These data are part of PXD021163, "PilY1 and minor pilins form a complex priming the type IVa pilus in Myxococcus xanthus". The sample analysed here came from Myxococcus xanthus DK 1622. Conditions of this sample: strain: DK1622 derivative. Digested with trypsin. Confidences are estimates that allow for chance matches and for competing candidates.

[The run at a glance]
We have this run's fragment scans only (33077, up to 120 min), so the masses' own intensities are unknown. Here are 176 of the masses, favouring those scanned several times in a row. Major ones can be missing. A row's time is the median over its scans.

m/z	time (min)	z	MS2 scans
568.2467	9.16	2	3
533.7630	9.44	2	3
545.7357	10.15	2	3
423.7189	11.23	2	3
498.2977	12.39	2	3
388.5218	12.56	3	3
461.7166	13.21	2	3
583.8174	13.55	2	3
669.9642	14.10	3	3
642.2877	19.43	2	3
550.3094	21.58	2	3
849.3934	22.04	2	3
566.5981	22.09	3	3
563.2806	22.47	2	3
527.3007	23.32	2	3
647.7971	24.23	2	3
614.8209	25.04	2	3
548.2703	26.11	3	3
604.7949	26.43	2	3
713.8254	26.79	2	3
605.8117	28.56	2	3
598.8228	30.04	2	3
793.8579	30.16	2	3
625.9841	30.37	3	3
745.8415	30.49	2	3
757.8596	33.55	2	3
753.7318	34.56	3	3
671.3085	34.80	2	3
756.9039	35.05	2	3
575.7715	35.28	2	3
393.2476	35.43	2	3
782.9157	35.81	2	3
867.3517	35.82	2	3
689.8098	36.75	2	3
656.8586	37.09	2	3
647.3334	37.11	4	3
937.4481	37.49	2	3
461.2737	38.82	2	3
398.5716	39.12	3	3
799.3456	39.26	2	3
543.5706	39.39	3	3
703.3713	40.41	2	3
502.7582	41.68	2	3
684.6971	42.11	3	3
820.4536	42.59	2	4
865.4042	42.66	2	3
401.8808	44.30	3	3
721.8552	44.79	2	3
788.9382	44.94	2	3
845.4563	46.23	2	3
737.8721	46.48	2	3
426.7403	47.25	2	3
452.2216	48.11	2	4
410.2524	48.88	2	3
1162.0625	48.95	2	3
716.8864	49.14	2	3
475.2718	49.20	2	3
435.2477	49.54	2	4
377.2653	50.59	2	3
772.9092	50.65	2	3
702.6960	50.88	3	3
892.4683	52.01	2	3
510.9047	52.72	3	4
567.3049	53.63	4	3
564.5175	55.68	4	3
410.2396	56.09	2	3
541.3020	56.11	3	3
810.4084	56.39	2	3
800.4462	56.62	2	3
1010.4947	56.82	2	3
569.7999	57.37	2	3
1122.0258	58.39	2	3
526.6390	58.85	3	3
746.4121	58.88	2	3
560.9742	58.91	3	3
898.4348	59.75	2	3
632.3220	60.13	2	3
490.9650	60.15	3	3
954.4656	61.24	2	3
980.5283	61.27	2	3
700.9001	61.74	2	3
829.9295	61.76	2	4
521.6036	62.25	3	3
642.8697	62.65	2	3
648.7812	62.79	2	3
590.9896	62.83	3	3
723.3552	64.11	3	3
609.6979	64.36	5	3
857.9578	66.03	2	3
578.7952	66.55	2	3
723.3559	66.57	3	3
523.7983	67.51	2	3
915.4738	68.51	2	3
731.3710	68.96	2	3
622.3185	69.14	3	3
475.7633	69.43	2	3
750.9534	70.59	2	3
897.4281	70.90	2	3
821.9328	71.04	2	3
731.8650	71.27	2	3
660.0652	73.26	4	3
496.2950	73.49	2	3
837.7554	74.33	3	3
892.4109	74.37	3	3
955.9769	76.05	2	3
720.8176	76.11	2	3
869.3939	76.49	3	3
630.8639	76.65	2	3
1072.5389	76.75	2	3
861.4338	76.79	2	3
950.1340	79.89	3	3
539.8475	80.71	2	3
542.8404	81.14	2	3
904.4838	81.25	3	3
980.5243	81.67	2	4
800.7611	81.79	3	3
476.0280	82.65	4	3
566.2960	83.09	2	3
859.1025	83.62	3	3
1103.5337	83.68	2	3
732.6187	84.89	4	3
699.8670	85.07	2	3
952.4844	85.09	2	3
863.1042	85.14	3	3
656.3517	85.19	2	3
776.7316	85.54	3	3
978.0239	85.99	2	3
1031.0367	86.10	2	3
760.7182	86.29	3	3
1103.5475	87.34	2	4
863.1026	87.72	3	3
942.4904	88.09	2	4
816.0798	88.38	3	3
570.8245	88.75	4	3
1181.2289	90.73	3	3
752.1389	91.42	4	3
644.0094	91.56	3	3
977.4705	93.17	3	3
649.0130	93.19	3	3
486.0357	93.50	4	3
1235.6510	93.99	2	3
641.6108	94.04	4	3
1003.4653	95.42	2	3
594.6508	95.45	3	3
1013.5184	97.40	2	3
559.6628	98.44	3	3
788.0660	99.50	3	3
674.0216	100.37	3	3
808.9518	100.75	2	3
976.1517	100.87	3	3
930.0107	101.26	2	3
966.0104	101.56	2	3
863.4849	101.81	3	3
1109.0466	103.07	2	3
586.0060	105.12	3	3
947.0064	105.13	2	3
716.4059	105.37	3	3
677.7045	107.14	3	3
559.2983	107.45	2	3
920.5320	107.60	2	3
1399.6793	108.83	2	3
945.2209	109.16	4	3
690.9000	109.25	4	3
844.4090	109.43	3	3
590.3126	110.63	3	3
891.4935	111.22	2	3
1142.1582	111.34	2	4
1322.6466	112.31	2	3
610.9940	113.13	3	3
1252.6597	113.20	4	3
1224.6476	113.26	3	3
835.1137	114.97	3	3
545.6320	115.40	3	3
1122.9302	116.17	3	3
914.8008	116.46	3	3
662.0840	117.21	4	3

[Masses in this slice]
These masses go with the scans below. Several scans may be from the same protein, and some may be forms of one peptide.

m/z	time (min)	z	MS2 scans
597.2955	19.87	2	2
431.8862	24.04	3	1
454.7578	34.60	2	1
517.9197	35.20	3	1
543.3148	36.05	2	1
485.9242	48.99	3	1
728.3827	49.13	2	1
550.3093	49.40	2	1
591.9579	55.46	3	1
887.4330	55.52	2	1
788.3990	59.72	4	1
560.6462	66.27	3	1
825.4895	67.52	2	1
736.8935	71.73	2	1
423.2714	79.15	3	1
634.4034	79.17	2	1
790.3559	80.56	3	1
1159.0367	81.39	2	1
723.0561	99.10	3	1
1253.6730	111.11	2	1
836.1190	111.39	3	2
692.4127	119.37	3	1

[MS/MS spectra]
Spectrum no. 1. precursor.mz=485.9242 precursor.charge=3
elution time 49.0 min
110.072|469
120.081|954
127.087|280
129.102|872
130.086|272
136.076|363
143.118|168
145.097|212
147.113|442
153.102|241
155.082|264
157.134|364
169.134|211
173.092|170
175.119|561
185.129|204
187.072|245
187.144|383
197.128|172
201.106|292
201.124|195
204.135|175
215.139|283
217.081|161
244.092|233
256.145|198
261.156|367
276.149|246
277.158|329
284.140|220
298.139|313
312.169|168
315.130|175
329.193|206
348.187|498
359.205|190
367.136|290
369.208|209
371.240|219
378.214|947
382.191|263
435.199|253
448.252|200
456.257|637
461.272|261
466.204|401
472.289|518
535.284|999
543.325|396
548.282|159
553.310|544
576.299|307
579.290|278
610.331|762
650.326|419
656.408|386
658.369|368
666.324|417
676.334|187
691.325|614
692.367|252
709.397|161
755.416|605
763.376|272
Ion assignments: 175.119 = y1 +R, 359.205 = y3 +PS, 456.257 = y4 +P, 553.310 = y5 +P, 277.158 = y5++, 610.331 = y6 +G, 709.397 = y7 +V, 173.092 = b2 +TA, 692.367 = y7-NH3, 155.082 = b2-H2O, 145.097 = a2, 315.130 = internal ADQ, 120.081 = imm. F
Likeliest peptide: TADQAIFVGPPPSR
Estimated probability: 0.99
Source protein: Propionyl-CoA carboxylase, alpha subunit (pccA, Q1DDA2)

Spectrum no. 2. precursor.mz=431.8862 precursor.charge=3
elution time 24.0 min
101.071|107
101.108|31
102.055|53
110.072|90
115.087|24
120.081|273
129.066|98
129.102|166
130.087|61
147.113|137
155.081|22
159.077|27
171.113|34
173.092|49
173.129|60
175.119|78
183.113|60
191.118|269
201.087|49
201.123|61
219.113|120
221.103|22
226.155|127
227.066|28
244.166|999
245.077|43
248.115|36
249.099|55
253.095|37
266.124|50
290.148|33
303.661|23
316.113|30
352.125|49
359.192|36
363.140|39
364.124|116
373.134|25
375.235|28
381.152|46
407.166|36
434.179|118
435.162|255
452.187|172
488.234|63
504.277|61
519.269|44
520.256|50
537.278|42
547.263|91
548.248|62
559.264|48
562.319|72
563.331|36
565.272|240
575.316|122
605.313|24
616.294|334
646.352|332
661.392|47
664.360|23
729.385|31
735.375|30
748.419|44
Ion assignments: 147.113 = y1 +K, 244.166 = y2 +P, 359.192 = y3 +D, 488.234 = y4 +E, 616.294 = y6 +GA, 729.385 = y7 +L, 266.124 = b2 +QH, 381.152 = b3 +D, 452.187 = b4 +A, 565.272 = b5 +L, 735.375 = b7 +LG, 129.102 = y1-H2O, 130.087 = y1-NH3, 226.155 = y2-H2O, 248.115 = b2-H2O, 249.099 = b2-NH3, 363.140 = b3-H2O, 364.124 = b3-NH3, 434.179 = b4-H2O, 435.162 = b4-NH3, 547.263 = b5-H2O, 548.248 = b5-NH3, 101.071 = a1, 537.278 = a5, 129.066 = internal GA, 171.113 = internal LG, 173.092 = internal AE-CO, 201.087 = internal AE, 227.066 = internal ED-H2O, 245.077 = internal ED, 253.095 = internal HD, 316.113 = internal AED, 373.134 = internal GAED, 101.108 = imm. K, 102.055 = imm. E, 110.072 = imm. H
Likeliest peptide: QHDALLGAEDPK
Estimated probability: 0.99
Source protein: Propionyl-CoA carboxylase, alpha subunit (pccA, Q1DDA2)
Likely also present: AFAAEVTR, 2+, precursor 432.73. Ions: 175.119 = y1, 219.113 = b2, 290.148 = b3, 375.235 = y3, 504.277 = y4, 575.316 = y5, 646.352 = y6

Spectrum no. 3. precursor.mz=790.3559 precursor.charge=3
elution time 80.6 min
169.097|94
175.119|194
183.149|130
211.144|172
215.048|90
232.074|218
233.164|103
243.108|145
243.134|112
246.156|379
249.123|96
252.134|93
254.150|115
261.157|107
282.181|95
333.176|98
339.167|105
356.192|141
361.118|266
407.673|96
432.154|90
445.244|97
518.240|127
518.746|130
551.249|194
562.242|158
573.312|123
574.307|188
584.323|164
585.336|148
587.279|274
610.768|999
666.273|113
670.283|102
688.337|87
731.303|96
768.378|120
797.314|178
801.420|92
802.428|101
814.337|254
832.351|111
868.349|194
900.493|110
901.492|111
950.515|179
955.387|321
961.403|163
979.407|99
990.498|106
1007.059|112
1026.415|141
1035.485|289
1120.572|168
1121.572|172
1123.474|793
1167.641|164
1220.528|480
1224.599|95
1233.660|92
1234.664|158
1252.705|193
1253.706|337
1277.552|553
Ion assignments: 333.176 = y3 +GEK, 551.249 = y5 +SM, 666.273 = y6 +D, 797.314 = y7 +M, 868.349 = y8 +A, 955.387 = y9 +S, 1026.415 = y10 +A, 1123.474 = y11 +P, 562.242 = y11++, 1220.528 = y12 +P, 610.768 = y12++, 1277.552 = y13 +G, 232.074 = b2 +AC(+57.02), 361.118 = b3 +E, 432.154 = b4 +A, 731.303 = b7 +EGL, 832.351 = b8 +T, 979.407 = b9 +F, 814.337 = b8-H2O, 961.403 = b9-H2O, 169.097 = internal PA, 249.123 = internal TF, 252.134 = internal GPP
Likeliest peptide: AC(+57.02)EAEGLTFIGPPASAMDSMGEK
Estimated probability: 0.99
Source protein: Propionyl-CoA carboxylase, alpha subunit (pccA, Q1DDA2)
Likely also present: QNLITADMVKPGVVVIDVGQNR, 3+, precursor 789.43. Ions: 175.119 = y1, 243.108 = b2, 356.192 = b3, 573.312 = y5, 688.337 = y6, 801.420 = y7, 900.493 = y8, 1252.705 = y12

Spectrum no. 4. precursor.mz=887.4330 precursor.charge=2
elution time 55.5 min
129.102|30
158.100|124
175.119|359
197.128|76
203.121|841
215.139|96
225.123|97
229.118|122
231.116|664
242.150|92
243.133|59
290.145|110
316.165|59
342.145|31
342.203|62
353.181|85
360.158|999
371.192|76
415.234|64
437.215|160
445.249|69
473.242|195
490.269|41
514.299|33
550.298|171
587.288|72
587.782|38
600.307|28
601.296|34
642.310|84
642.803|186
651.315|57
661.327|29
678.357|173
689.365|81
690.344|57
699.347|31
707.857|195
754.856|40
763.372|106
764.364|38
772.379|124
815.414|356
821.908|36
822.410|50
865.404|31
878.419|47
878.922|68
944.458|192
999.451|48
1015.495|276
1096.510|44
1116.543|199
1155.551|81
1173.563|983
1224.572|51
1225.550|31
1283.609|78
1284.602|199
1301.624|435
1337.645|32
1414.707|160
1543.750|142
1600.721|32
Ion assignments: 175.119 = y1 +R, 290.145 = y2 +D, 437.215 = y3 +F, 550.298 = y4 +L, 678.357 = y5 +Q, 815.414 = y6 +H, 944.458 = y7 +E, 1015.495 = y8 +A, 1116.543 = y9 +T, 1173.563 = y10 +G, 587.288 = y10++, 1301.624 = y11 +Q, 651.315 = y11++, 1414.707 = y12 +L, 707.857 = y12++, 1543.750 = y13 +E, 772.379 = y13++, 821.908 = y14++ +V, 231.116 = b2 +MV, 360.158 = b3 +E, 473.242 = b4 +L, 601.296 = b5 +Q, 1096.510 = b10, 1224.572 = b11 +Q, 1337.645 = b12 +L, 661.327 = y5-NH3, 1155.551 = y10-H2O, 1283.609 = y11-H2O, 1284.602 = y11-NH3, 642.310 = y11-H2O++, 642.803 = y11-NH3++, 699.347 = y12-NH3++, 763.372 = y13-H2O++, 342.145 = b3-H2O, 203.121 = a2, 445.249 = a4, 878.922 = p-NH3++, 215.139 = internal EL-CO, 225.123 = internal EL-H2O, 229.118 = internal VE, 242.150 = internal LQ, 243.133 = internal EL, 342.203 = internal VEL, 353.181 = internal ELQ-H2O, 371.192 = internal ELQ, 822.410 = y14++ isotope
Likeliest peptide: MVELQGTAEHQLFDR
Estimated probability: 0.99
Source protein: Ribonuclease PH (rph, Q1DAT4)

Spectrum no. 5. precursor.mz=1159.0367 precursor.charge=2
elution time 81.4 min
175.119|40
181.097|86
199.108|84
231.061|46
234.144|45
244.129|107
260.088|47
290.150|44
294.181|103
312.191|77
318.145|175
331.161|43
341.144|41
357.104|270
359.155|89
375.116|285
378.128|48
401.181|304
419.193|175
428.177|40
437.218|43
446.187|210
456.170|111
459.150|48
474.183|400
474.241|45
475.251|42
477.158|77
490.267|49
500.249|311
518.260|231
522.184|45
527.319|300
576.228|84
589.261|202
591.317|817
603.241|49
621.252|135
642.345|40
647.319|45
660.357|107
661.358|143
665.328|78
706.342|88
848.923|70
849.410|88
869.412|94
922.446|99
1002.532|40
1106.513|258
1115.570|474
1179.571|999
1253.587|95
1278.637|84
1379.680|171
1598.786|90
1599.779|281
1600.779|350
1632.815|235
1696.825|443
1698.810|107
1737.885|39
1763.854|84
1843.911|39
Ion assignments: 234.144 = y2 +SK, 591.317 = y5 +PM(+15.99)I, 706.342 = y6 +D, 869.412 = y7 +Y, 1179.571 = y10 +PNV, 1278.637 = y11 +V, 1379.680 = y12 +T, 1599.779 = y14 +GY, 1696.825 = y15 +P, 848.923 = y15++, 1843.911 = y16 +F, 922.446 = y16++, 231.061 = b2 +DD, 375.116 = b4 +SG, 474.183 = b5 +V, 621.252 = b6 +F, 527.319 = y5-CH4SO, 642.345 = y6-CH4SO, 1115.570 = y10-CH4SO, 357.104 = b4-H2O, 456.170 = b5-H2O, 603.241 = b6-H2O, 446.187 = a5, 244.129 = internal SGV, 260.088 = internal DSG, 318.145 = internal PGY, 359.155 = internal DSGV, 419.193 = internal PGYT, 518.260 = internal PGYTV, 589.261 = internal PNVYD, 1600.779 = y14 isotope
Likeliest peptide: DDSGVFPGYTVPNVYDPM(+15.99)ISK
Estimated probability: 0.99
Source protein: Propionyl-CoA carboxylase, alpha subunit (pccA, Q1DDA2)

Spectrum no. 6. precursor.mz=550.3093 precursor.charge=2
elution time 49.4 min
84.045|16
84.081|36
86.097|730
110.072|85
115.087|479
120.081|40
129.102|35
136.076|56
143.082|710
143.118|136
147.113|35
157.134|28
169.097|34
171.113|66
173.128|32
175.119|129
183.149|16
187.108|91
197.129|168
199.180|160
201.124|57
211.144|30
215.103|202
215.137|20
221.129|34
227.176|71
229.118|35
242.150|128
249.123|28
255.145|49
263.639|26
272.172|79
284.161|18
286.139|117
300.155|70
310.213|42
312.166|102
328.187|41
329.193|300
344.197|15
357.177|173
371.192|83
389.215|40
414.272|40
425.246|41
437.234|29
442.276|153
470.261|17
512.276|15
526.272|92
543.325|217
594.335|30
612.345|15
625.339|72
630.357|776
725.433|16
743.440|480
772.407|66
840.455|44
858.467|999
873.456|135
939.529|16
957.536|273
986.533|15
Ion assignments: 175.119 = y1 +R, 272.172 = y2 +P, 329.193 = y3 +G, 442.276 = y4 +L, 543.325 = y5 +T, 630.357 = y6 +S, 743.440 = y7 +L, 858.467 = y8 +D, 957.536 = y9 +V, 143.082 = b2 +AA, 242.150 = b3 +V, 357.177 = b4 +D, 470.261 = b5 +L, 255.145 = y2-NH3, 312.166 = y3-NH3, 425.246 = y4-NH3, 612.345 = y6-H2O, 725.433 = y7-H2O, 840.455 = y8-H2O, 939.529 = y9-H2O, 115.087 = a2, 143.118 = internal AV-CO, 171.113 = internal AV, 173.128 = internal LS-CO, 187.108 = internal VD-CO, 197.129 = internal TL-H2O, 201.124 = internal LS, 215.103 = internal VD, 215.137 = internal TL, 229.118 = internal DL, 286.139 = internal AVD, 328.187 = internal VDL, 86.097 = imm. L/I
Likeliest peptide: AAVDLSTLGPR
Estimated probability: 0.99
Source protein: Ribonuclease PH (rph, Q1DAT4)

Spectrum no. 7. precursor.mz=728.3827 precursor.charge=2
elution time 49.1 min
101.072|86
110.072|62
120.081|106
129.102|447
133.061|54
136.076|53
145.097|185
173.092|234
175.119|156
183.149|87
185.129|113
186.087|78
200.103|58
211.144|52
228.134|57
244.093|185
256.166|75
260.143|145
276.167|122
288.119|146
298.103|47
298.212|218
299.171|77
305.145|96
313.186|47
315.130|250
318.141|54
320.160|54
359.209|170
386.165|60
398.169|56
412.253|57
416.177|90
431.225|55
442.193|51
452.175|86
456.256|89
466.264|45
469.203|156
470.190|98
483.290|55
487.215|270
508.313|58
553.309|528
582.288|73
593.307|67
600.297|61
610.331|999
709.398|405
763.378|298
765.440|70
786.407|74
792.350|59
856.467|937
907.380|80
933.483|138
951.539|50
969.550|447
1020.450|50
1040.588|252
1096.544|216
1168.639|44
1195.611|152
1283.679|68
Same neutral mass as scan 1, at another charge and at about the same time. The peaks in common include that scan's b2, y1, y4, y5, y6 and y7.
Ion assignments: 175.119 = y1 +R, 456.256 = y4 +PPS, 553.309 = y5 +P, 610.331 = y6 +G, 709.398 = y7 +V, 856.467 = y8 +F, 969.550 = y9 +I, 1040.588 = y10 +A, 1168.639 = y11 +Q, 1283.679 = y12 +D, 173.092 = b2 +TA, 288.119 = b3 +D, 416.177 = b4 +Q, 487.215 = b5 +A, 600.297 = b6 +I, 593.307 = y6-NH3, 951.539 = y9-H2O, 398.169 = b4-H2O, 469.203 = b5-H2O, 470.190 = b5-NH3, 582.288 = b6-H2O, 145.097 = a2, 185.129 = internal AI, 200.103 = internal QA, 244.093 = internal DQ, 313.186 = internal QAI, 315.130 = internal ADQ, 386.165 = internal ADQA, 101.072 = imm. Q, 120.081 = imm. F
Likeliest peptide: TADQAIFVGPPPSR
Estimated probability: 0.99
Source protein: Propionyl-CoA carboxylase, alpha subunit (pccA, Q1DDA2)

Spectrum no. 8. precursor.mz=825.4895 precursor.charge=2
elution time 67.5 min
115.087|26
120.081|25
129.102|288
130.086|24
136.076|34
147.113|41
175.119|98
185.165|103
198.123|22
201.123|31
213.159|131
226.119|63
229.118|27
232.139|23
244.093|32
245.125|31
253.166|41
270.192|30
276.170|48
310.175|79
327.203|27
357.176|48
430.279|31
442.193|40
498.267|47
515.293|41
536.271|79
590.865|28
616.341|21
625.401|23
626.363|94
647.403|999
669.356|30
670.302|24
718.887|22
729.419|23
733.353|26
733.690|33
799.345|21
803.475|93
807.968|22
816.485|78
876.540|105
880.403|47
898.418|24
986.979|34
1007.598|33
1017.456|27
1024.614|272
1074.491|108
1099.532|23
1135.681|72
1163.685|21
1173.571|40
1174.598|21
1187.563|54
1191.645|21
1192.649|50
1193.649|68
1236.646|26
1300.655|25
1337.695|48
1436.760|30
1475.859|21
Ion assignments: 175.119 = y1 +R, 515.293 = y5, 616.341 = y6 +T, 729.419 = y7 +L, 1024.614 = y10 +PVV, 590.865 = y11++ +R, 647.403 = y12++ +L, 357.176 = b4, 626.363 = b6 +LR, 1135.681 = b11, 1475.859 = b15, 245.125 = y2-NH3, 498.267 = y5-NH3, 1163.685 = y11-NH3, 816.485 = p-H2O++, 185.165 = internal VL-CO, 201.123 = internal LD-CO, 213.159 = internal VL, 229.118 = internal LD, 270.192 = internal LR
Likeliest peptide: GALDLRPVVLTPGVSR
Estimated probability: 0.90
Source protein: Ribonuclease PH (rph, Q1DAT4)
Likely also present: KFPQTDIDEVILGHTNEPEYK, 3+, precursor 825.08. Ions: 147.113 = y1, 276.170 = b2, 310.175 = y2, 536.271 = y4, 880.403 = y7, 1017.456 = y8, 1074.491 = y9, 1173.571 = b10, 1187.563 = y10, 1300.655 = y11

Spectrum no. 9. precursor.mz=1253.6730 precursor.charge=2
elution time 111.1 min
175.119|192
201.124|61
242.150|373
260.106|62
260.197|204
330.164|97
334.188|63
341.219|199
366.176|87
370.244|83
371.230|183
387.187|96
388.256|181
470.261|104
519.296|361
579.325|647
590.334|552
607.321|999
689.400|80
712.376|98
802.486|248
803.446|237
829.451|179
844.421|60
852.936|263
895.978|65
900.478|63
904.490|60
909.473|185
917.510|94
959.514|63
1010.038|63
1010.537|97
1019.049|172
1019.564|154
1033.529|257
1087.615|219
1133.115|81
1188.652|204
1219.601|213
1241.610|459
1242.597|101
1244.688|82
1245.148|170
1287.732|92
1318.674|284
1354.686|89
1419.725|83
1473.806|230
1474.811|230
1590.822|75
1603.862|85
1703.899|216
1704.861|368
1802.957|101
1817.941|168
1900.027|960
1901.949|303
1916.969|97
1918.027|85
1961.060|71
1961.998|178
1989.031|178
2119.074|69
Ion assignments: 260.197 = y2 +IK, 388.256 = y3 +Q, 519.296 = y4 +M, 590.334 = y5 +A, 689.400 = y6 +V, 802.486 = y7 +L, 917.510 = y8 +D, 1087.615 = y10 +GL, 1188.652 = y11 +T, 1287.732 = y12 +V, 1473.806 = y13 +W, 1703.899 = y15 +TE, 1802.957 = y16 +V, 1900.027 = y17 +P, 1019.049 = y18++ +H, 242.150 = b2 +LQ, 341.219 = b3 +V, 470.261 = b4 +E, 607.321 = b5 +H, 803.446 = b7 +PV, 904.490 = b8 +T, 1033.529 = b9 +E, 1219.601 = b10 +W, 1318.674 = b11 +V, 1419.725 = b12 +T, 1704.861 = b15 +GLD, 852.936 = b15++, 1817.941 = b16 +L, 909.473 = b16++, 2119.074 = b19 +VAM, 370.244 = y3-H2O, 371.230 = y3-NH3, 900.478 = y8-NH3, 1010.038 = y18-H2O++, 1010.537 = y18-NH3++, 844.421 = b15-NH3++, 579.325 = a5, 1245.148 = p-NH3++, 201.124 = internal VT, 260.106 = internal MQ, 330.164 = internal VTE, 334.188 = internal HPV, 366.176 = internal VEH, 387.187 = internal TGLD, 1474.811 = y13 isotope
Likeliest peptide: LQVEHPVTEWVTGLDLVAMQIK
Estimated probability: 0.99
Source protein: Propionyl-CoA carboxylase, alpha subunit (pccA, Q1DDA2)

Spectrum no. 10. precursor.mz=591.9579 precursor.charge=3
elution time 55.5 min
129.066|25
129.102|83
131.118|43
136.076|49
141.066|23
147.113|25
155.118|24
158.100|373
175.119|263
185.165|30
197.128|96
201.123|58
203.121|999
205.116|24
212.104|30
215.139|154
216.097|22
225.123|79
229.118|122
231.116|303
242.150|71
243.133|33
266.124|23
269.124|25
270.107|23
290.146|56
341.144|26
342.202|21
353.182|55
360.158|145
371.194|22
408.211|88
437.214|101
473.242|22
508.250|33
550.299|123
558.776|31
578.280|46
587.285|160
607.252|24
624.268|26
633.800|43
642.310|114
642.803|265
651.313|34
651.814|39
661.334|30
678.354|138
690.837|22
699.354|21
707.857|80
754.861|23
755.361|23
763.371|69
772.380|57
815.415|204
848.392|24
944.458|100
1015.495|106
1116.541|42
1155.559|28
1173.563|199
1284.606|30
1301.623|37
The same neutral mass as scan 4, at another charge and at about the same time. Shared peaks include scan 4's y8, y9, y10, y10++, y11, y11++, y12++ and y13++.
Ion assignments: 175.119 = y1 +R, 290.146 = y2 +D, 437.214 = y3 +F, 550.299 = y4 +L, 678.354 = y5 +Q, 815.415 = y6 +H, 408.211 = y6++, 944.458 = y7 +E, 1015.495 = y8 +A, 508.250 = y8++, 1116.541 = y9 +T, 558.776 = y9++, 1173.563 = y10 +G, 587.285 = y10++, 1301.623 = y11 +Q, 651.313 = y11++, 707.857 = y12++ +L, 772.380 = y13++ +E, 231.116 = b2 +MV, 360.158 = b3 +E, 473.242 = b4 +L, 661.334 = y5-NH3, 1155.559 = y10-H2O, 578.280 = y10-H2O++, 1284.606 = y11-NH3, 642.310 = y11-H2O++, 642.803 = y11-NH3++, 763.371 = y13-H2O++, 203.121 = a2, 201.123 = internal VE-CO, 215.139 = internal EL-CO, 225.123 = internal EL-H2O, 229.118 = internal VE, 242.150 = internal LQ, 243.133 = internal EL, 266.124 = internal HQ, 342.202 = internal VEL, 353.182 = internal ELQ-H2O, 371.194 = internal ELQ, 651.814 = y11++ isotope
Likeliest peptide: MVELQGTAEHQLFDR
Estimated probability: 0.99
Source protein: Ribonuclease PH (rph, Q1DAT4)

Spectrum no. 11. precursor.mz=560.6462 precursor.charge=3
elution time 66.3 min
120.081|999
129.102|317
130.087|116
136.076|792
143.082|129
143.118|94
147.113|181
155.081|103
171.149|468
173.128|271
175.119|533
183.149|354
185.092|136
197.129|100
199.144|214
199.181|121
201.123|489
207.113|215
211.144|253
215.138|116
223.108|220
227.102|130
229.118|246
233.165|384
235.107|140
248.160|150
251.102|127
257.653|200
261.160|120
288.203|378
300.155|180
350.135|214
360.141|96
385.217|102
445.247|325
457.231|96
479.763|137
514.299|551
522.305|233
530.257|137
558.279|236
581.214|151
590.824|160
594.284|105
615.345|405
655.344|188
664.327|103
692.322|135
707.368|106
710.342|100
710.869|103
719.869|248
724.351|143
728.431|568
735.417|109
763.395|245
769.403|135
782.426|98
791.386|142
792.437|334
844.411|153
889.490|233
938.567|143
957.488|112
Ion assignments: 175.119 = y1 +R, 288.203 = y2 +L, 514.299 = y4 +PE, 257.653 = y4++, 615.345 = y5 +T, 728.431 = y6 +L, 938.567 = y8 +PI, 199.144 = b2 +VV, 457.231 = b4 +EE, 558.279 = b5 +T, 724.351 = b7-H2O, 171.149 = a2, 360.141 = internal EET
Likeliest peptide: VVEETPSPILTPELR
Estimated probability: 0.99
Source protein: Propionyl-CoA carboxylase, alpha subunit (pccA, Q1DDA2)

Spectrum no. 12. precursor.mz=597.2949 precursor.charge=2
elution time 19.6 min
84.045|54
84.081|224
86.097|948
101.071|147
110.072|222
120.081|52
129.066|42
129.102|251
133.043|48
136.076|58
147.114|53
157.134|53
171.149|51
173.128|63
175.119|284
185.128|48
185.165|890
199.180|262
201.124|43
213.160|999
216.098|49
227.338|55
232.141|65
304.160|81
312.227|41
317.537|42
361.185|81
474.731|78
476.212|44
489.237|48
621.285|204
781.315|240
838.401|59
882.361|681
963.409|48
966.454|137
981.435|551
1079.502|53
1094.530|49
Ion assignments: 175.119 = y1 +R, 304.160 = y2 +E, 621.285 = y5 +STE, 781.315 = y6 +C(+57.02), 882.361 = y7 +T, 981.435 = y8 +V, 213.160 = b2 +VL, 312.227 = b3 +V, 185.165 = a2, 173.128 = internal VT-CO, 201.124 = internal VT, 84.045 = imm. E-H2O, 86.097 = imm. L/I, 133.043 = imm. C(cam)
Likeliest peptide: VLVTC(+57.02)STEER
Estimated probability: 0.99
Source protein: Ribonuclease PH (rph, Q1DAT4)

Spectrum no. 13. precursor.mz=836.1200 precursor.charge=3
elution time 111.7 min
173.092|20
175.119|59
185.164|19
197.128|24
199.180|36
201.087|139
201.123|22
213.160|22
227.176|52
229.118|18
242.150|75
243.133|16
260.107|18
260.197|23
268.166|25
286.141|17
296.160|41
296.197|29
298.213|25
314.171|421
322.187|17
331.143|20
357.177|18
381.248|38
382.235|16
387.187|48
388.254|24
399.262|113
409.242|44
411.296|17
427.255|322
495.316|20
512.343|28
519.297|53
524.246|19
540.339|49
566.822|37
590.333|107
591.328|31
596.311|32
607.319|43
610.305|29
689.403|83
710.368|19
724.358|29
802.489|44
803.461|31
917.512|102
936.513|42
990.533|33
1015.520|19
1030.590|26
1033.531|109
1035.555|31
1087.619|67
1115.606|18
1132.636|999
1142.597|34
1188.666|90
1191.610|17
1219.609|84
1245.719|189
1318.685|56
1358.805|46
Same neutral mass as scan 9, in a different charge state. Recurring here: that scan's y3, y4, y5, y6, y7, y8, y10 and y11.
Ion assignments: 260.197 = y2 +IK, 388.254 = y3 +Q, 519.297 = y4 +M, 590.333 = y5 +A, 689.403 = y6 +V, 802.489 = y7 +L, 917.512 = y8 +D, 1030.590 = y9 +L, 1087.619 = y10 +G, 1188.666 = y11 +T, 242.150 = b2 +LQ, 607.319 = b5 +VEH, 1033.531 = b9, 1219.609 = b10 +W, 610.305 = b10++, 1318.685 = b11 +V, 710.368 = b12++ +T, 1015.520 = b9-H2O, 1191.610 = a10, 286.141 = internal GLD, 331.143 = internal AMQ, 357.177 = internal QVE, 387.187 = internal TGLD
Likeliest peptide: LQVEHPVTEWVTGLDLVAMQIK
Estimated probability: 0.99
Source protein: Propionyl-CoA carboxylase, alpha subunit (pccA, Q1DDA2)

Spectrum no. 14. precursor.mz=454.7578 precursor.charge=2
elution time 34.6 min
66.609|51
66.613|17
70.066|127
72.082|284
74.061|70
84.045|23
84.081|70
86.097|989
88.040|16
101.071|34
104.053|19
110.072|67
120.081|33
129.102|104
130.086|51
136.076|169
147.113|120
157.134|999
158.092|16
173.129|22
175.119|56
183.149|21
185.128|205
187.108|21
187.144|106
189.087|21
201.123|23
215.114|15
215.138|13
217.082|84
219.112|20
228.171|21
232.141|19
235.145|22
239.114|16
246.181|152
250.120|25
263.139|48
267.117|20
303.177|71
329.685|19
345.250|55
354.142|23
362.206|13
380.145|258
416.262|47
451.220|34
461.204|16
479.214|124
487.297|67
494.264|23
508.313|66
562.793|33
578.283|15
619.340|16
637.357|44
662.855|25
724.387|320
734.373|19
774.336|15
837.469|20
Ion assignments: 147.113 = y1 +K, 246.181 = y2 +V, 345.250 = y3 +V, 508.313 = y4 +Y, 637.357 = y5 +E, 724.387 = y6 +S, 837.469 = y7 +L, 185.128 = b2 +AL, 129.102 = y1-H2O, 130.086 = y1-NH3, 228.171 = y2-H2O, 619.340 = y5-H2O, 157.134 = a2, 173.129 = internal LS-CO, 189.087 = internal SE-CO, 201.123 = internal LS, 217.082 = internal SE, 235.145 = internal YV-CO, 263.139 = internal YV, 362.206 = internal YVV, 380.145 = internal SEY, 479.214 = internal SEYV, 72.082 = imm. V, 84.045 = imm. E-H2O, 84.081 = imm. K-NH3, 86.097 = imm. L/I, 136.076 = imm. Y
Likeliest peptide: ALSEYVVK
Estimated probability: 0.99
Source protein: Propionyl-CoA carboxylase, alpha subunit (pccA, Q1DDA2)

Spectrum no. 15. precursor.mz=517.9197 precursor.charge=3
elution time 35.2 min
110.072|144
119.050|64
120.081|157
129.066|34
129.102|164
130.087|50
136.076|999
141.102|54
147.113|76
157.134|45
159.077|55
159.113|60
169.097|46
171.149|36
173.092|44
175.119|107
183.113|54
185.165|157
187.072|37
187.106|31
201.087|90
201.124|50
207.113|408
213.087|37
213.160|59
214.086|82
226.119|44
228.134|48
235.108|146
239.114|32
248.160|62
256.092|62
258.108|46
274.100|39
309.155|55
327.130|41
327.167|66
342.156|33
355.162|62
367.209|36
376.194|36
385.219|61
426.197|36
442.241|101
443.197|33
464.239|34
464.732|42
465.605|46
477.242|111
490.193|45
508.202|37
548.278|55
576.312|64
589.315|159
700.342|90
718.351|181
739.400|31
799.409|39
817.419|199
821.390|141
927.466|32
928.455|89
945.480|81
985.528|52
Ion assignments: 147.113 = y1 +K, 248.160 = y2 +T, 385.219 = y3 +H, 442.241 = y4 +G, 589.315 = y5 +F, 718.351 = y6 +E, 817.419 = y7 +V, 945.480 = y8 +Q, 235.108 = b2 +YA, 508.202 = b5 +EGS, 129.102 = y1-H2O, 130.087 = y1-NH3, 367.209 = y3-H2O, 700.342 = y6-H2O, 799.409 = y7-H2O, 927.466 = y8-H2O, 928.455 = y8-NH3, 464.239 = y8-H2O++, 464.732 = y8-NH3++, 490.193 = b5-H2O, 207.113 = a2, 159.077 = internal EG-CO, 159.113 = internal SV-CO, 169.097 = internal SV-H2O, 173.092 = internal AE-CO, 187.072 = internal EG, 187.106 = internal SV, 201.087 = internal AE, 228.134 = internal VQ, 239.114 = internal HT, 258.108 = internal AEG, 342.156 = internal FGH, 110.072 = imm. H, 120.081 = imm. F, 136.076 = imm. Y
Likeliest peptide: YAEGSVQVEFGHTK
Estimated probability: 0.99
Source protein: Ribonuclease PH (rph, Q1DAT4)

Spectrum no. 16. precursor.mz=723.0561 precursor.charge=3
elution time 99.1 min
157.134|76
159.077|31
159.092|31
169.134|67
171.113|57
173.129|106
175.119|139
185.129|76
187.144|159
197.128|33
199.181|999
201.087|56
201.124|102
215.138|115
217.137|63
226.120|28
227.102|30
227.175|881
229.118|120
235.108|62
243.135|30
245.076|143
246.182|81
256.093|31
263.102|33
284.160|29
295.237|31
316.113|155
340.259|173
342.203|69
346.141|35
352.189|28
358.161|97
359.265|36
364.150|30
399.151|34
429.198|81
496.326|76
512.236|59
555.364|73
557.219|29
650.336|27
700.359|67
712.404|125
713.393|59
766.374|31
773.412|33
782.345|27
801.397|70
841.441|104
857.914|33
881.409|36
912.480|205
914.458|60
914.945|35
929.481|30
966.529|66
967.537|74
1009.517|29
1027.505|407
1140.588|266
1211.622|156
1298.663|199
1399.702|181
Ion assignments: 246.182 = y2 +VK, 359.265 = y3 +L, 496.326 = y4 +H, 712.404 = y6 +SE, 841.441 = y7 +E, 912.480 = y8 +A, 1027.505 = y9 +D, 1140.588 = y10 +L, 1211.622 = y11 +A, 1298.663 = y12 +S, 1399.702 = y13 +T, 700.359 = y13++, 857.914 = y16++ +DEA, 914.458 = y17++ +L, 227.175 = b2 +LL, 340.259 = b3 +I, 199.181 = a2, 157.134 = internal AL-CO, 159.077 = internal SA, 185.129 = internal AL, 201.087 = internal EA, 201.124 = internal LD-CO, 229.118 = internal LD, 245.076 = internal DE, 316.113 = internal DEA, 342.203 = internal ILD, 358.161 = internal LDE, 429.198 = internal LDEA
Likeliest peptide: LLILDEATSALDAESEHLVK
Estimated probability: 0.99
Source protein: Efflux ABC transporter, permease/ATP-binding protein (MXAN_1097, Q1DDB6)

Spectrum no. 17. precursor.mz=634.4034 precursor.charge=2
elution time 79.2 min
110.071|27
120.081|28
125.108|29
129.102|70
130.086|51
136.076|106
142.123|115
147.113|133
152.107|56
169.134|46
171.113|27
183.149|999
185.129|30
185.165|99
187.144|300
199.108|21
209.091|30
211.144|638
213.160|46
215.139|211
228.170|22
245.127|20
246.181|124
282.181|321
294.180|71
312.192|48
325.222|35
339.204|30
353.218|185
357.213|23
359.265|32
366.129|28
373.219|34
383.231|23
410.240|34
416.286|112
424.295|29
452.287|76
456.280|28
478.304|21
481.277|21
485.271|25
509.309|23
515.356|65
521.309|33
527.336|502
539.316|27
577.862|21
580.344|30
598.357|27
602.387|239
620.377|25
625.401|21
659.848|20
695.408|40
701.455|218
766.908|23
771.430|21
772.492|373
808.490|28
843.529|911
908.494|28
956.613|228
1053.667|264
Ion assignments: 147.113 = y1 +K, 246.181 = y2 +V, 359.265 = y3 +I, 416.286 = y4 +G, 515.356 = y5 +V, 602.387 = y6 +S, 701.455 = y7 +V, 772.492 = y8 +A, 843.529 = y9 +A, 956.613 = y10 +L, 1053.667 = y11 +P, 527.336 = y11++, 577.862 = y12++ +T, 215.139 = b2 +LT, 312.192 = b3 +P, 129.102 = y1-H2O, 130.086 = y1-NH3, 228.170 = y2-H2O, 294.180 = b3-H2O, 478.304 = b5-H2O, 187.144 = a2, 625.401 = p-H2O++, 171.113 = internal AV, 183.149 = internal PL-CO, 185.129 = internal LA, 185.165 = internal IV-CO, 199.108 = internal TP, 211.144 = internal PL, 213.160 = internal IV, 282.181 = internal PLA, 353.218 = internal PLAA, 357.213 = internal AVSV, 383.231 = internal TPLA, 452.287 = internal PLAAV, 539.316 = internal PLAAVS
Likeliest peptide: LTPLAAVSVGIVK
Estimated probability: 0.99
Source protein: Ribonuclease PH (rph, Q1DAT4)

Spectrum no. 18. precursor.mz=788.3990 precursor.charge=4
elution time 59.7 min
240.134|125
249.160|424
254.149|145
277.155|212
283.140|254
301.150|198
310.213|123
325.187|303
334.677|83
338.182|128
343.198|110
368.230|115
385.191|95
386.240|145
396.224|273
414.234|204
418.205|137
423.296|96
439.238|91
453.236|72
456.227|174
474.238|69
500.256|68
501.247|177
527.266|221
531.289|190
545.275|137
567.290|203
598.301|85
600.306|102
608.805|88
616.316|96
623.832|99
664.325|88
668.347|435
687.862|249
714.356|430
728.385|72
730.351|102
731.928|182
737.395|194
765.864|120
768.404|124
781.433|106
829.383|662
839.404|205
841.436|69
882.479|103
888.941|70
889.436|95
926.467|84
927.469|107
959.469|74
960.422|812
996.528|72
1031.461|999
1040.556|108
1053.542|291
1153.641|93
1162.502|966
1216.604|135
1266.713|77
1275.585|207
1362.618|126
Ion assignments: 418.205 = y3 +NER, 531.289 = y4 +L, 668.347 = y5 +H, 334.677 = y5++, 781.433 = y6 +I, 882.479 = y7 +T, 996.528 = y8 +N, 1053.542 = y9 +G, 1216.604 = y10 +Y, 608.805 = y10++, 730.351 = y12++ +DQ, 765.864 = y13++ +A, 839.404 = y14++ +F, 888.941 = y15++ +V, 277.155 = b2 +YL, 768.404 = b6, 453.236 = b7++ +H, 567.290 = b9++ +VE, 623.832 = b10++ +I, 687.862 = b11++ +Q, 737.395 = b12++ +V, 664.325 = y11-NH3++, 728.385 = b12-H2O++, 959.469 = b16-NH3++, 249.160 = a2, 889.436 = y15++ isotope
Likeliest peptide: YLEKPHHVEIQVFADQYGNTIHLNER
Estimated probability: 0.99
Source protein: Propionyl-CoA carboxylase, alpha subunit (pccA, Q1DDA2)

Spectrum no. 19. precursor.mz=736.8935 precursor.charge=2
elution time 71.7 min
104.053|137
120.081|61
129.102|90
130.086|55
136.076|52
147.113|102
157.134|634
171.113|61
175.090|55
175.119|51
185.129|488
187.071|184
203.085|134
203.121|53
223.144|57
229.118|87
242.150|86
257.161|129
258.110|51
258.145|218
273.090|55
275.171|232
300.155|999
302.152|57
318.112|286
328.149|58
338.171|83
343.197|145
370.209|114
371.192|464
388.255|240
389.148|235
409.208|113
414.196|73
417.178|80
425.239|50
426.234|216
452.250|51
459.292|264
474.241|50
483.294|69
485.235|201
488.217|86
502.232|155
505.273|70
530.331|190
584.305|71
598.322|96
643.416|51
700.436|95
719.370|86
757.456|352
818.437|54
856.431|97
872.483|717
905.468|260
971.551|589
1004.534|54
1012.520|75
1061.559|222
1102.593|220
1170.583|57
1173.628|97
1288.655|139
Ion assignments: 147.113 = y1 +K, 275.171 = y2 +Q, 388.255 = y3 +I, 459.292 = y4 +A, 530.331 = y5 +A, 643.416 = y6 +L, 700.436 = y7 +G, 757.456 = y8 +G, 872.483 = y9 +D, 971.551 = y10 +V, 1102.593 = y11 +M, 1173.628 = y12 +A, 1288.655 = y13 +D, 185.129 = b2 +AL, 300.155 = b3 +D, 371.192 = b4 +A, 502.232 = b5 +M, 129.102 = y1-H2O, 130.086 = y1-NH3, 257.161 = y2-H2O, 258.145 = y2-NH3, 157.134 = a2, 343.197 = a4, 474.241 = a5, 171.113 = internal GL, 175.090 = internal AM-CO, 203.085 = internal AM, 229.118 = internal LD, 242.150 = internal IQ, 302.152 = internal AMV, 318.112 = internal DAM, 417.178 = internal DAMV, 104.053 = imm. M
Likeliest peptide: ALDAMVDGGLAAIQK
Estimated probability: 0.99
Source protein: Ribonuclease PH (rph, Q1DAT4)
Likely also present: EGLLGVSVVDAATSR, 2+, precursor 737.40. Ions: 175.119 = y1, 187.071 = b2, 505.273 = y5, 719.370 = y7, 818.437 = y8, 905.468 = y9, 1004.534 = y10, 1061.559 = y11

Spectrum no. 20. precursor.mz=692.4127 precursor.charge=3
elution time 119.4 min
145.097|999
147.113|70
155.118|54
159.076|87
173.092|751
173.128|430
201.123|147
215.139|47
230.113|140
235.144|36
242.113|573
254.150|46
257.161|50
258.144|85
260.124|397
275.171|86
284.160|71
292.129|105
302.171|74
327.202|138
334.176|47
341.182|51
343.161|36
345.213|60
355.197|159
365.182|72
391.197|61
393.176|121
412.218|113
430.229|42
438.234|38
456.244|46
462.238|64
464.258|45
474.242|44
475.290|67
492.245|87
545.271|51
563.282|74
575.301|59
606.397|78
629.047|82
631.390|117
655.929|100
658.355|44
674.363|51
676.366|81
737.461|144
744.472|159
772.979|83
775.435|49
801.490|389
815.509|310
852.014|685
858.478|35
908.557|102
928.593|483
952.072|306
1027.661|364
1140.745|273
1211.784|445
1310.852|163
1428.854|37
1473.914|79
Ion assignments: 147.113 = y1 +K, 275.171 = y2 +Q, 475.290 = y4 +SL, 631.390 = y5 +R, 744.472 = y6 +L, 815.509 = y7 +A, 928.593 = y8 +L, 1027.661 = y9 +V, 1140.745 = y10 +L, 1211.784 = y11 +A, 606.397 = y11++, 1310.852 = y12 +V, 655.929 = y12++, 1473.914 = y13 +Y, 737.461 = y13++, 772.979 = y14++ +A, 801.490 = y15++ +G, 852.014 = y16++ +T, 908.557 = y17++ +I, 952.072 = y18++ +S, 173.092 = b2 +TA, 260.124 = b3 +S, 257.161 = y2-H2O, 258.144 = y2-NH3, 242.113 = b3-H2O, 355.197 = b4-H2O, 456.244 = b5-H2O, 145.097 = a2, 159.076 = internal AS, 173.128 = internal SI-CO, 201.123 = internal SI, 215.139 = internal IT, 230.113 = internal TGA, 284.160 = internal SIT-H2O, 292.129 = internal GAY, 302.171 = internal SIT, 334.176 = internal AYV, 391.197 = internal GAYV, 393.176 = internal TGAY
Likeliest peptide: TASITGAYVALVLALRSLQK
Estimated probability: 0.99
Source protein: Ribonuclease PH (rph, Q1DAT4)

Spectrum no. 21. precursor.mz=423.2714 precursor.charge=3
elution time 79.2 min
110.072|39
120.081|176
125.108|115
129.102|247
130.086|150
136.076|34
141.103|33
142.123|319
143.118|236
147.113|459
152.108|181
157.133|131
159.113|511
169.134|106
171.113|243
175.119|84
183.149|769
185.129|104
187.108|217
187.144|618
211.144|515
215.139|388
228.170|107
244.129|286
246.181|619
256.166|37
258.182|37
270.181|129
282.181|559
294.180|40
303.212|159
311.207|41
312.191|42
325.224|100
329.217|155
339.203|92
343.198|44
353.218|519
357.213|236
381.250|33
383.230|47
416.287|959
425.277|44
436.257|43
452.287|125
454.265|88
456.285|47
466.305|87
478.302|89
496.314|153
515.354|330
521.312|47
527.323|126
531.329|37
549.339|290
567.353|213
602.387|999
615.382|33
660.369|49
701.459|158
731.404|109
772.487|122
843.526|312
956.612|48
Same neutral mass as scan 17, in a different charge state and at about the same time. The peaks in common include that scan's y2, y4, y5, y6, y7, y8, y9 and y10.
Ion assignments: 147.113 = y1 +K, 246.181 = y2 +V, 416.287 = y4 +GI, 515.354 = y5 +V, 258.182 = y5++, 602.387 = y6 +S, 701.459 = y7 +V, 772.487 = y8 +A, 843.526 = y9 +A, 956.612 = y10 +L, 215.139 = b2 +LT, 312.191 = b3 +P, 425.277 = b4 +L, 496.314 = b5 +A, 567.353 = b6 +A, 129.102 = y1-H2O, 130.086 = y1-NH3, 228.170 = y2-H2O, 294.180 = b3-H2O, 478.302 = b5-H2O, 549.339 = b6-H2O, 187.144 = a2, 143.118 = internal AV-CO, 157.133 = internal LA-CO, 159.113 = internal VS-CO, 171.113 = internal AV, 183.149 = internal PL-CO, 185.129 = internal LA, 187.108 = internal VS, 211.144 = internal PL, 244.129 = internal SVG, 256.166 = internal LAA, 270.181 = internal VGI, 282.181 = internal PLA, 343.198 = internal VSVG, 353.218 = internal PLAA, 357.213 = internal AVSV, 383.230 = internal TPLA, 452.287 = internal PLAAV
Likeliest peptide: LTPLAAVSVGIVK
Estimated probability: 0.99
Source protein: Ribonuclease PH (rph, Q1DAT4)

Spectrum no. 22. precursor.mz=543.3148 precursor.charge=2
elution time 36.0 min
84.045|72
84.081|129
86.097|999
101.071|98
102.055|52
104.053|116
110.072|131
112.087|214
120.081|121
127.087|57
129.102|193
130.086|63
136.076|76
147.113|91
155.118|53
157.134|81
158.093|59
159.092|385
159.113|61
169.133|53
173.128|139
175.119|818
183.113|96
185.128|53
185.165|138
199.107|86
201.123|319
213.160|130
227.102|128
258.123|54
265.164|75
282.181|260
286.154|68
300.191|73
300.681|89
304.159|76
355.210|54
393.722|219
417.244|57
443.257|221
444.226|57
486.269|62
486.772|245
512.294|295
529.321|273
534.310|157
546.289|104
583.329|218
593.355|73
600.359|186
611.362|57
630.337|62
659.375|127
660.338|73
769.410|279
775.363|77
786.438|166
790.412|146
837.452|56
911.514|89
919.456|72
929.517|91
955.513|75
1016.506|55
Ion assignments: 175.119 = y1 +R, 529.321 = y4 +PTR, 265.164 = y4++, 600.359 = y5 +A, 300.681 = y5++, 786.438 = y6 +W, 393.722 = y6++, 443.257 = y7++ +V, 486.772 = y8++ +S, 201.123 = b2 +LS, 300.191 = b3 +V, 486.269 = b4 +W, 911.514 = b8, 158.093 = y1-NH3, 512.294 = y4-NH3, 583.329 = y5-NH3, 769.410 = y6-NH3, 955.513 = y8-NH3, 183.113 = b2-H2O, 282.181 = b3-H2O, 173.128 = a2, 534.310 = p-H2O++, 199.107 = internal PT, 258.123 = internal WA, 286.154 = internal VW, 355.210 = internal PTR, 444.226 = internal SVWA, 86.097 = imm. L/I, 112.087 = imm. R-NH3, 159.092 = imm. W
Likeliest peptide: LSVWAPTRR
Estimated probability: 0.99
Source protein: Propionyl-CoA carboxylase, alpha subunit (pccA, Q1DDA2)

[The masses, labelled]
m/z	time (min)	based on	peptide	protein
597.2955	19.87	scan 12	VLVTC(+57.02)STEER	rph
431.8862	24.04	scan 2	QHDALLGAEDPK	pccA
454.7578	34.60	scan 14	ALSEYVVK	pccA
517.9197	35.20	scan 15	YAEGSVQVEFGHTK	rph
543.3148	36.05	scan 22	LSVWAPTRR	pccA
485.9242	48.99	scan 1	TADQAIFVGPPPSR	pccA
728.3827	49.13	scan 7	TADQAIFVGPPPSR	pccA
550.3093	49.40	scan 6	AAVDLSTLGPR	rph
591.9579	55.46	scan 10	MVELQGTAEHQLFDR	rph
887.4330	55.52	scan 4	MVELQGTAEHQLFDR	rph
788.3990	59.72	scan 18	YLEKPHHVEIQVFADQYGNTIHLNER	pccA
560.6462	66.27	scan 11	VVEETPSPILTPELR	pccA
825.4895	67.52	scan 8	GALDLRPVVLTPGVSR	rph
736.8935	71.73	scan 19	ALDAMVDGGLAAIQK	rph
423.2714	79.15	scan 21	LTPLAAVSVGIVK	rph
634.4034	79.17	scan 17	LTPLAAVSVGIVK	rph
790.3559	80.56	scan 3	AC(+57.02)EAEGLTFIGPPASAMDSMGEK	pccA
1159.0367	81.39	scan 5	DDSGVFPGYTVPNVYDPM(+15.99)ISK	pccA
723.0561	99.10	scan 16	LLILDEATSALDAESEHLVK	Efflux ABC transporter, permease/ATP-binding protein (Q1DDB6)
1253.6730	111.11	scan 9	LQVEHPVTEWVTGLDLVAMQIK	pccA
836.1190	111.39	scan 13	LQVEHPVTEWVTGLDLVAMQIK	pccA
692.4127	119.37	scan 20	TASITGAYVALVLALRSLQK	rph

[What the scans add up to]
- Scans 1, 2, 3, 5, 7, 9, 11, 13, 14, 18 and 22: 9 peptides of Propionyl-CoA carboxylase, alpha subunit (pccA, Q1DDA2). These scans cover residues 46-59, 96-118, 204-229, 240-254, 295-316, 369-398, 407-414 and 445-456 of its 505 residues.
- Scans 4, 6, 8, 10, 12, 15, 17, 19, 20 and 21: 8 peptides of Ribonuclease PH (rph, Q1DAT4). These scans cover residues 7-46, 100-110, 127-146, 156-168, 197-211 and 213-227 of its 237 residues.